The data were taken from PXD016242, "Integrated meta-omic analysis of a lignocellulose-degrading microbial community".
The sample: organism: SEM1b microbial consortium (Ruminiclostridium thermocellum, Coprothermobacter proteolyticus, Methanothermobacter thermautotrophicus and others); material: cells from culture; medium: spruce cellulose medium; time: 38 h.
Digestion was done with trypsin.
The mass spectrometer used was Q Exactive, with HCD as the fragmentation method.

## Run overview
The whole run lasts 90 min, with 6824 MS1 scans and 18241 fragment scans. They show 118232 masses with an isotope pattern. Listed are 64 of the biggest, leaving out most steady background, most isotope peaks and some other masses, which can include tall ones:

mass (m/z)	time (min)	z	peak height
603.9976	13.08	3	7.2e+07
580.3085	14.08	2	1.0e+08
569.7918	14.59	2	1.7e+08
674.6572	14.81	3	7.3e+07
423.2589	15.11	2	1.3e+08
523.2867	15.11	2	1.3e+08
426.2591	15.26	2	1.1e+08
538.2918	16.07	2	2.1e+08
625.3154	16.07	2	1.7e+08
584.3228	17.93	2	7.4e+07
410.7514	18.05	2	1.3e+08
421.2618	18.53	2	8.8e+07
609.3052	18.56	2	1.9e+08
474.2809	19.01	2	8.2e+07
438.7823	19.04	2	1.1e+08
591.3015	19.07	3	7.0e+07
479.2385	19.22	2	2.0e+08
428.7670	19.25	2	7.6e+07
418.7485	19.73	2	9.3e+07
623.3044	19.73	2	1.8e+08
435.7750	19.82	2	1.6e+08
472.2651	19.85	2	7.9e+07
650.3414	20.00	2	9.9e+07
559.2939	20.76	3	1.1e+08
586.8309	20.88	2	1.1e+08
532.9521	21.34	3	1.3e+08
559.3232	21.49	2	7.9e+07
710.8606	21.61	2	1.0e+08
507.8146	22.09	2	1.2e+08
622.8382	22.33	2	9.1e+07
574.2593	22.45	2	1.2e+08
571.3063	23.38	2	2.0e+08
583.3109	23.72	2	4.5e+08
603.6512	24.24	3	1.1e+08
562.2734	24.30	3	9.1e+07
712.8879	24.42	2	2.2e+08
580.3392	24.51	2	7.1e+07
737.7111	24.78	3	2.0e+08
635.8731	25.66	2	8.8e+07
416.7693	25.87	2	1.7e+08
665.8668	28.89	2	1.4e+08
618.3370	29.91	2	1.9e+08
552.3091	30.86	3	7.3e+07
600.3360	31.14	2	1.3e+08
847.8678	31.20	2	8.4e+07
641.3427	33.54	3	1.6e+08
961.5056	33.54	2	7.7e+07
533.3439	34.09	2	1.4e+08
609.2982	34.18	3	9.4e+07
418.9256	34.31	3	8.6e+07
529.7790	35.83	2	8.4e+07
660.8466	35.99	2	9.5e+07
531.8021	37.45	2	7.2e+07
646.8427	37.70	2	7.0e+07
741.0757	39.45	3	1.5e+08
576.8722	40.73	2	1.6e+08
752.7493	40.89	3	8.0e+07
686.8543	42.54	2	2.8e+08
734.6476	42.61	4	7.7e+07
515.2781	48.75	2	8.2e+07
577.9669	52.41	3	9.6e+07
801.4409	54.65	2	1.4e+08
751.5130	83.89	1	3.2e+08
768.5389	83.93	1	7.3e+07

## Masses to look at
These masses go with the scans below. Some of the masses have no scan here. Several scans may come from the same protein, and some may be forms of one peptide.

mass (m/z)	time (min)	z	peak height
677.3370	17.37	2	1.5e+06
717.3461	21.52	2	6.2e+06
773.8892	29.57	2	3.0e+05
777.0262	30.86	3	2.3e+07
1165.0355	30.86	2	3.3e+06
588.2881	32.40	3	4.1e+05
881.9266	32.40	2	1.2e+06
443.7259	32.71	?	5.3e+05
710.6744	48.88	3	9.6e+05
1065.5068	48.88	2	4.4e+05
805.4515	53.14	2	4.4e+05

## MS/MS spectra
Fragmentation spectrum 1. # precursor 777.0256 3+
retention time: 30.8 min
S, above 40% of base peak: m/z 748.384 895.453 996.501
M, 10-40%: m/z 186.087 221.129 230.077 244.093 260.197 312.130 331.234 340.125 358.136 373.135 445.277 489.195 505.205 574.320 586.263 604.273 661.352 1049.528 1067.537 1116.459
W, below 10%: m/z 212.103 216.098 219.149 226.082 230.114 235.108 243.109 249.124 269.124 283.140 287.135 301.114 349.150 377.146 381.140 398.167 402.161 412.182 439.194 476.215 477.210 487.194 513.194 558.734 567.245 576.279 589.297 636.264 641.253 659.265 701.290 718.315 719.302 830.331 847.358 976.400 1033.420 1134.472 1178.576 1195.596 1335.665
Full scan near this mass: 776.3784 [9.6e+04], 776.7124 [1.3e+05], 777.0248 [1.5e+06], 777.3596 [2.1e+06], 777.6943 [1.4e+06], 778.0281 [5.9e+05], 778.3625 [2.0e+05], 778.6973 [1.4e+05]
Rank 1: GAGGDFVNEEGTQATFSSENALK
Assignment confidence: confident, 99%
Close rivals: none
Protein: Extracellular solute-binding protein family 1 (Cthe_1020, A3DE73, Acetivibrio thermocellus)
Matched peaks: 186.087: b3, 212.103: TQ-H2O internal, 216.098: NE-CO internal, 221.129: TF-CO internal, 226.082: NE-H2O internal, 230.077: GGD internal, 230.114: TQ internal, 235.108: FS internal, 243.109: b4, 244.093: NE internal, 249.124: TF internal, 260.197: y2, 269.124: GTQ-H2O internal, 287.135: GTQ internal, 301.114: AGGD internal, 331.234: y3, 340.125: b5-H2O, 358.136: b5, 373.135: NEE internal, 377.146: GGDF internal, 402.161: SENA internal, 445.277: y4, 476.215: DFVN internal, 477.210: a6, 487.194: b6-H2O, 505.205: b6, 574.320: y5, 576.279: a7, 586.263: b7-H2O, 589.297: y11-H2O++, 604.273: b7, 661.352: y6, 701.290: b8-NH3, 718.315: b8, 748.384: y7, 830.331: b9-NH3, 847.358: b9, 895.453: y8, 976.400: b10, 996.501: y9, 1033.420: b11, 1049.528: y10-H2O, 1067.537: y10, 1116.459: b12-H2O, 1134.472: b12, 1178.576: y11-NH3, 1195.596: y11, 1335.665: y13-H2O

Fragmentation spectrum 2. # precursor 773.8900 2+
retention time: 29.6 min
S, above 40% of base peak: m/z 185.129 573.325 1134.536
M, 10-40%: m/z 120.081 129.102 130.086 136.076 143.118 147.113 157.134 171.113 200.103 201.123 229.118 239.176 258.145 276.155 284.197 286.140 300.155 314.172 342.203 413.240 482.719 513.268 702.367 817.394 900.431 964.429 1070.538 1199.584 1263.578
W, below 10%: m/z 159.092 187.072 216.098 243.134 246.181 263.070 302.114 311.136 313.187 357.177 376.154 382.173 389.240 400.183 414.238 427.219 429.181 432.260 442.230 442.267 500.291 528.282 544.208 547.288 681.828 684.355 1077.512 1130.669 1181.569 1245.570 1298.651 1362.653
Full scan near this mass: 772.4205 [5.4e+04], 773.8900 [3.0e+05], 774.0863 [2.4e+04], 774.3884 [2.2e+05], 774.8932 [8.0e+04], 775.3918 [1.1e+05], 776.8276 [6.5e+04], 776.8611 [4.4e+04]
Rank 1: LAVEGLM[+15.9949]DEPSLEK
Assignment confidence: confident, 99%
Close rivals: none
Protein: Extracellular solute-binding protein family 1 (Cthe_1020, A3DE73, Acetivibrio thermocellus)
Matched peaks: 129.102: y1-H2O, 130.086: y1-NH3, 143.118: AV-CO internal, 147.113: y1, 157.134: a2, 171.113: AV internal, 185.129: b2, 187.072: EG internal, 201.123: SL internal, 229.118: VE internal, 243.134: LE internal, 258.145: y2-H2O, 263.070: M[+15.9949]D internal, 276.155: y2, 284.197: b3, 286.140: VEG internal, 300.155: AVE internal, 357.177: AVEG internal, 376.154: LM[+15.9949]D internal, 389.240: y3, 413.240: b4, 427.219: EPSL internal, 482.719: y8++, 573.325: y5, 681.828: y12++, 684.355: y6-H2O, 702.367: y6, 817.394: y7, 900.431: y8-CH4SO, 964.429: y8, 1070.538: y10-CH4SO, 1077.512: y9, 1134.536: y10, 1199.584: y11-CH4SO, 1245.570: y11-H2O, 1263.578: y11, 1298.651: y12-CH4SO, 1362.653: y12

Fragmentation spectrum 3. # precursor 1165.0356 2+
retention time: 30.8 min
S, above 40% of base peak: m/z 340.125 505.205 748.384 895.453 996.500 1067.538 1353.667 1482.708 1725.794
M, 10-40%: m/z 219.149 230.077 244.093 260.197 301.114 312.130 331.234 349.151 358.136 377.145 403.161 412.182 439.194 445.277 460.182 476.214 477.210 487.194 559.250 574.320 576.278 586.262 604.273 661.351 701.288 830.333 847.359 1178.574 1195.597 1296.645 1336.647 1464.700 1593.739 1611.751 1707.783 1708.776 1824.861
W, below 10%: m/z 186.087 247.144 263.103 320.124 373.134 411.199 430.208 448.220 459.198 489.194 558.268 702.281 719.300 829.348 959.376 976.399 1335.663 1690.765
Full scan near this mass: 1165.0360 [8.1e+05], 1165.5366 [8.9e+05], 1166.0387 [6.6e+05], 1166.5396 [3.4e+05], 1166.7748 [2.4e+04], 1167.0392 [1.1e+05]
Same neutral mass as scan 1, at another charge and at about the same time. Shared peaks include scan 1's y4, y5, y6, y7, y8, y9, y10 and y11.
Rank 1: GAGGDFVNEEGTQATFSSENALK
Assignment confidence: confident, 99%
Close rivals: none
Protein: Extracellular solute-binding protein family 1 (Cthe_1020, A3DE73, Acetivibrio thermocellus)
Matched peaks: 186.087: b3, 219.149: FV-CO internal, 230.077: GGD internal, 244.093: NE internal, 247.144: FV internal, 260.197: y2, 263.103: DF internal, 301.114: AGGD internal, 320.124: GDF internal, 331.234: y3, 340.125: b5-H2O, 358.136: b5, 373.134: NEE internal, 377.145: GGDF internal, 445.277: y4, 448.220: QATF internal, 476.214: DFVN internal, 477.210: a6, 487.194: b6-H2O, 505.205: b6, 574.320: y5, 576.278: a7, 586.262: b7-H2O, 604.273: b7, 661.351: y6, 701.288: b8-NH3, 748.384: y7, 829.348: b9-H2O, 830.333: b9-NH3, 847.359: b9, 895.453: y8, 959.376: b10-NH3, 976.399: b10, 996.500: y9, 1067.538: y10, 1178.574: y11-NH3, 1195.597: y11, 1296.645: y12, 1335.663: y13-H2O, 1336.647: y13-NH3, 1353.667: y13, 1464.700: y14-H2O, 1482.708: y14, 1593.739: y15-H2O, 1611.751: y15, 1707.783: y16-H2O, 1708.776: y16-NH3, 1725.794: y16, 1824.861: y17

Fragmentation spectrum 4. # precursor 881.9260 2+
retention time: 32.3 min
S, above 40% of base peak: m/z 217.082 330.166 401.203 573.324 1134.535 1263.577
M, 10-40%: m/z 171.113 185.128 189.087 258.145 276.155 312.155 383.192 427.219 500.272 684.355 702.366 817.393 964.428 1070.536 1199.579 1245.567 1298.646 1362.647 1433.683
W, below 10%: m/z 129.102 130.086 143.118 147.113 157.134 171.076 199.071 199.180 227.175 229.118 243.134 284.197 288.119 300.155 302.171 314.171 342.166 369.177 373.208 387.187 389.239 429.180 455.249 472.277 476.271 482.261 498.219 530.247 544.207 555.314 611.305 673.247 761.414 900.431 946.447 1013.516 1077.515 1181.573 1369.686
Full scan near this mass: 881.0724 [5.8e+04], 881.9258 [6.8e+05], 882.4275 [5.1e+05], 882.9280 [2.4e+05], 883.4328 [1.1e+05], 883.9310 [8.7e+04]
Compared with scan 2, this peptide measures about 216.07 Da heavier. Recurring here: that scan's y5, y6, y7, y8, y9, y10, y11 and y12. Moved by the same mass: that scan's b2 to 401.203 (b4 here), b3 to 500.272 (b5 here).
Rank 1: SELAVEGLM[+15.9949]DEPSLEK
Assignment confidence: confident, 99%
Close rivals: none
Protein: Extracellular solute-binding protein family 1 (Cthe_1020, A3DE73, Acetivibrio thermocellus)
Matched peaks: 129.102: y1-H2O, 130.086: y1-NH3, 143.118: AV-CO internal, 147.113: y1, 157.134: LA-CO internal, 171.113: AV internal, 185.128: LA internal, 189.087: a2, 199.071: b2-H2O, 217.082: b2, 229.118: VE internal, 243.134: EL internal, 258.145: y2-H2O, 276.155: y2, 284.197: LAV internal, 300.155: AVE internal, 302.171: a3, 312.155: b3-H2O, 314.171: ELA internal, 330.166: b3, 373.208: a4, 383.192: b4-H2O, 389.239: y3, 401.203: b4, 427.219: EPSL internal, 472.277: a5, 476.271: y4, 482.261: b5-H2O, 500.272: b5, 555.314: y5-H2O, 573.324: y5, 611.305: b6-H2O, 684.355: y6-H2O, 702.366: y6, 817.393: y7, 900.431: y8-CH4SO, 946.447: b9, 964.428: y8, 1013.516: y9-CH4SO, 1070.536: y10-CH4SO, 1077.515: y9, 1134.535: y10, 1199.579: y11-CH4SO, 1245.567: y11-H2O, 1263.577: y11, 1298.646: y12-CH4SO, 1362.647: y12, 1369.686: y13-CH4SO, 1433.683: y13

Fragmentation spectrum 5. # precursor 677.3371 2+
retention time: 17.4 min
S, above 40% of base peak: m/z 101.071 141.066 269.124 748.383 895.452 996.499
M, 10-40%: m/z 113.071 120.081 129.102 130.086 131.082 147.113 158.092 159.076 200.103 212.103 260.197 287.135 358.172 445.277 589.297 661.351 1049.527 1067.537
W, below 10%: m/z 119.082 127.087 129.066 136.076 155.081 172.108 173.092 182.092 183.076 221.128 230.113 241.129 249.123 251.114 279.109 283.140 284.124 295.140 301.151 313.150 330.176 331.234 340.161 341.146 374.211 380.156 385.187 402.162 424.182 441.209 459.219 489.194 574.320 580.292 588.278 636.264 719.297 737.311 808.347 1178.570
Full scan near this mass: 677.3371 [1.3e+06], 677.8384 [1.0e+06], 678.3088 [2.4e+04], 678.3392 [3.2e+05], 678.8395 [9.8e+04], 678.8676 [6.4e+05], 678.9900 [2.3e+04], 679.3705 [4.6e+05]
Against scan 1, the neutral mass is about 975.40 Da lighter. Shared peaks include that scan's y3, y4, y5, y6, y7, y8, y9 and y10. Shifted by that mass: that scan's b12 to 159.076 (b2 here).
Rank 1: GTQATFSSENALK
Assignment confidence: confident, 99%
Close rivals: none
Protein: Extracellular solute-binding protein family 1 (Cthe_1020, A3DE73, Acetivibrio thermocellus)
Matched peaks: 101.071: imm Q, 120.081: imm F, 129.102: y1-H2O, 130.086: y1-NH3, 131.082: a2, 141.066: b2-H2O, 147.113: y1, 155.081: AT-H2O internal, 159.076: b2, 172.108: QA-CO internal, 173.092: AT internal, 200.103: QA internal, 212.103: TQ-H2O internal, 221.128: TF-CO internal, 230.113: TQ internal, 249.123: TF internal, 260.197: y2, 269.124: b3-H2O, 283.140: TQA-H2O internal, 287.135: b3, 301.151: TQA internal, 330.176: a4, 331.234: y3, 340.161: b4-H2O, 341.146: b4-NH3, 358.172: b4, 402.162: SENA internal, 441.209: b5-H2O, 445.277: y4, 459.219: b5, 574.320: y5, 588.278: b6-H2O, 589.297: y11-H2O++, 661.351: y6, 748.383: y7, 895.452: y8, 996.499: y9, 1049.527: y10-H2O, 1067.537: y10, 1178.570: y11-NH3

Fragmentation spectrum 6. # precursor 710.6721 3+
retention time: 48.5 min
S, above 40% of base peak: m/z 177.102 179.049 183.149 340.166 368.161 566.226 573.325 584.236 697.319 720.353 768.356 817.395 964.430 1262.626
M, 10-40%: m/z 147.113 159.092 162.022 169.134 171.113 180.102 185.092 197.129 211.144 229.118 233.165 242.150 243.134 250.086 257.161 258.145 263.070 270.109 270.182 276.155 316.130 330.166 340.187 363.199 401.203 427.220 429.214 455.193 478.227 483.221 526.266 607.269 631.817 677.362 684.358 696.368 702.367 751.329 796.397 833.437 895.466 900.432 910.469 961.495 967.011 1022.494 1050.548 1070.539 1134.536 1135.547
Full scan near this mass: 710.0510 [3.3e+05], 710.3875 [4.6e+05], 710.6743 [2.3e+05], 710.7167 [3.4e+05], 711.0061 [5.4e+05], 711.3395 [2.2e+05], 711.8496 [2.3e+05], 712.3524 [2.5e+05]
Compared with scan 4, this peptide measures about 367.16 Da heavier. Shared peaks include that scan's y1, y2, y5, y6, y7, y8 and y10. Shifted by that mass: that scan's b2 to 584.236 (b4 here), b3 to 697.319 (b5 here), b4 to 768.356 (b6 here).
Rank 1: [+57.0215]-FYSELAVEGLM[+15.9949]DEPSLEK
Assignment confidence: likely, 75%
Close rivals: none of these (unlikely, 25%)
Protein: Extracellular solute-binding protein family 1 (Cthe_1020, A3DE73, Acetivibrio thermocellus), if the peptide is right
Matched peaks: 147.113: y1, 177.102: a1, 258.145: y2-H2O, 276.155: y2, 330.166: SEL internal, 340.166: a2, 368.161: b2, 401.203: SELA internal, 427.220: EPSL internal, 455.193: b3, 566.226: b4-H2O, 573.325: y5, 584.236: b4, 684.358: y6-H2O, 697.319: b5, 702.367: y6, 768.356: b6, 817.395: y7, 900.432: y8-CH4SO, 964.430: y8, 1070.539: y10-CH4SO, 1134.536: y10, 1135.547: y10 M+1

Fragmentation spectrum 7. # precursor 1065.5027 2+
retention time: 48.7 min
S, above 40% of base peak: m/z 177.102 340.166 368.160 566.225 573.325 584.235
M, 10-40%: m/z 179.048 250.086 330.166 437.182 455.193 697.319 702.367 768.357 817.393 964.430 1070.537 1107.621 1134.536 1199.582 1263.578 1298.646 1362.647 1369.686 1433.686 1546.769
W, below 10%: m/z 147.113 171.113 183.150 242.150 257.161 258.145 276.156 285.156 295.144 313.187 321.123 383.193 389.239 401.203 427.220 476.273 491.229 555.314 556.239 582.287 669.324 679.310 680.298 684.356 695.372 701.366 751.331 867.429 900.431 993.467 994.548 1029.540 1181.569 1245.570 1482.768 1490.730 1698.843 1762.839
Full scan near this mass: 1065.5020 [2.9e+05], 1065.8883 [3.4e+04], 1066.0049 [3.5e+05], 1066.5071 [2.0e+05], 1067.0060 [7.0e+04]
Compared with scan 4, this peptide measures about 367.15 Da heavier. The peaks in common include that scan's y5, y6, y7, y8, y10, y11, y12 and y13. Moved by the same mass: that scan's b2 to 584.235 (b4 here), b3 to 697.319 (b5 here), b4 to 768.357 (b6 here), b5 to 867.429 (b7 here).
Rank 1: [+57.0215]-FYSELAVEGLM[+15.9949]DEPSLEK
Assignment confidence: likely, 70%
Close rivals: none of these (unlikely, 30%)
Protein: Extracellular solute-binding protein family 1 (Cthe_1020, A3DE73, Acetivibrio thermocellus), if the peptide is right
Matched peaks: 147.113: y1, 171.113: AV internal, 177.102: a1, 258.145: y2-H2O, 276.156: y2, 330.166: SEL internal, 340.166: a2, 368.160: b2, 389.239: y3, 401.203: SELA internal, 427.220: EPSL internal, 437.182: b3-H2O, 455.193: b3, 476.273: y4, 555.314: y5-H2O, 556.239: a4, 566.225: b4-H2O, 573.325: y5, 584.235: b4, 669.324: a5, 679.310: b5-H2O, 684.356: y6-H2O, 697.319: b5, 702.367: y6, 768.357: b6, 817.393: y7, 867.429: b7, 900.431: y8-CH4SO, 964.430: y8, 1070.537: y10-CH4SO, 1134.536: y10, 1199.582: y11-CH4SO, 1245.570: y11-H2O, 1263.578: y11, 1298.646: y12-CH4SO, 1362.647: y12, 1369.686: y13-CH4SO, 1433.686: y13, 1482.768: y14-CH4SO, 1546.769: y14, 1698.843: y16-CH4SO, 1762.839: y16

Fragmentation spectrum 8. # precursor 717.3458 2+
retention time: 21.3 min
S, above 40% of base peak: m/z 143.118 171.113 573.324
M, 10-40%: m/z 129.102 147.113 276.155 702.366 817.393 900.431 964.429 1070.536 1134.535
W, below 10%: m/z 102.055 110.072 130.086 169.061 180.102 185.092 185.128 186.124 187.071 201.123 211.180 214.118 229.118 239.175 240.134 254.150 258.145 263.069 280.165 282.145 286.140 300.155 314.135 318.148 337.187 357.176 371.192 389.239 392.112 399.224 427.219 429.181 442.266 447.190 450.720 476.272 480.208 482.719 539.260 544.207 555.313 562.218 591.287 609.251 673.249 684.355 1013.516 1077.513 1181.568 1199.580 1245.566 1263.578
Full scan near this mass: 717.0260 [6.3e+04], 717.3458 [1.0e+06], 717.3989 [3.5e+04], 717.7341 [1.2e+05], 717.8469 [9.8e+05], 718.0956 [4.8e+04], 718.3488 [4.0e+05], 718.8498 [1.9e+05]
Against scan 2, this peptide measures about 113.09 Da lighter. Recurring here: that scan's y5, y6, y7, y8, y8++, y9, y10 and y11. Shifted by that mass: that scan's b3 to 171.113 (b2 here), b4 to 300.155 (b3 here).
Rank 1: AVEGLM[+15.9949]DEPSLEK
Assignment confidence: confident, 99%
Close rivals: none
Protein: Extracellular solute-binding protein family 1 (Cthe_1020, A3DE73, Acetivibrio thermocellus)
Matched peaks: 102.055: imm E, 129.102: y1-H2O, 130.086: y1-NH3, 143.118: a2, 147.113: y1, 169.061: EG-H2O internal, 171.113: b2, 185.092: PS internal, 187.071: EG internal, 201.123: SL internal, 229.118: VE internal, 258.145: y2-H2O, 263.069: M[+15.9949]D internal, 276.155: y2, 282.145: b3-H2O, 286.140: VEG internal, 300.155: b3, 314.135: EPS internal, 318.148: GLM[+15.9949] internal, 357.176: b4, 389.239: y3, 392.112: M[+15.9949]DE internal, 399.224: VEGL internal, 427.219: EPSL internal, 447.190: EGLM[+15.9949] internal, 450.720: y8-CH4SO++, 476.272: y4, 482.719: y8++, 539.260: y9++, 555.313: y5-H2O, 573.324: y5, 684.355: y6-H2O, 702.366: y6, 817.393: y7, 900.431: y8-CH4SO, 964.429: y8, 1013.516: y9-CH4SO, 1070.536: y10-CH4SO, 1077.513: y9, 1134.535: y10, 1199.580: y11-CH4SO, 1245.566: y11-H2O, 1263.578: y11

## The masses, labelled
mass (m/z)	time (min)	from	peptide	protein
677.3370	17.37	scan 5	GTQATFSSENALK	Extracellular solute-binding protein family 1 (A3DE73)
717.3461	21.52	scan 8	AVEGLM[+15.9949]DEPSLEK	Extracellular solute-binding protein family 1 (A3DE73)
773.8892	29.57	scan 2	LAVEGLM[+15.9949]DEPSLEK	Extracellular solute-binding protein family 1 (A3DE73)
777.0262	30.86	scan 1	GAGGDFVNEEGTQATFSSENALK	Extracellular solute-binding protein family 1 (A3DE73)
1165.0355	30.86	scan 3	GAGGDFVNEEGTQATFSSENALK	Extracellular solute-binding protein family 1 (A3DE73)
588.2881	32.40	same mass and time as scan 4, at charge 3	SELAVEGLM[+15.9949]DEPSLEK	Extracellular solute-binding protein family 1 (A3DE73)
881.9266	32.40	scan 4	SELAVEGLM[+15.9949]DEPSLEK	Extracellular solute-binding protein family 1 (A3DE73)
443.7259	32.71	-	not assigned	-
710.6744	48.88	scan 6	[+57.0215]-FYSELAVEGLM[+15.9949]DEPSLEK (uncertain)	Extracellular solute-binding protein family 1 (A3DE73), if the peptide is right
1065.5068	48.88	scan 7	[+57.0215]-FYSELAVEGLM[+15.9949]DEPSLEK (uncertain)	Extracellular solute-binding protein family 1 (A3DE73), if the peptide is right
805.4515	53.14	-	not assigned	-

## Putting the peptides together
- Scans 1, 2, 3, 4, 5 and 8: 5 peptides of Extracellular solute-binding protein family 1 (Cthe_1020, A3DE73, Acetivibrio thermocellus). These scans cover residues 231-253 and 259-274 of its 459 residues. Scans 6 and 7 may belong here too.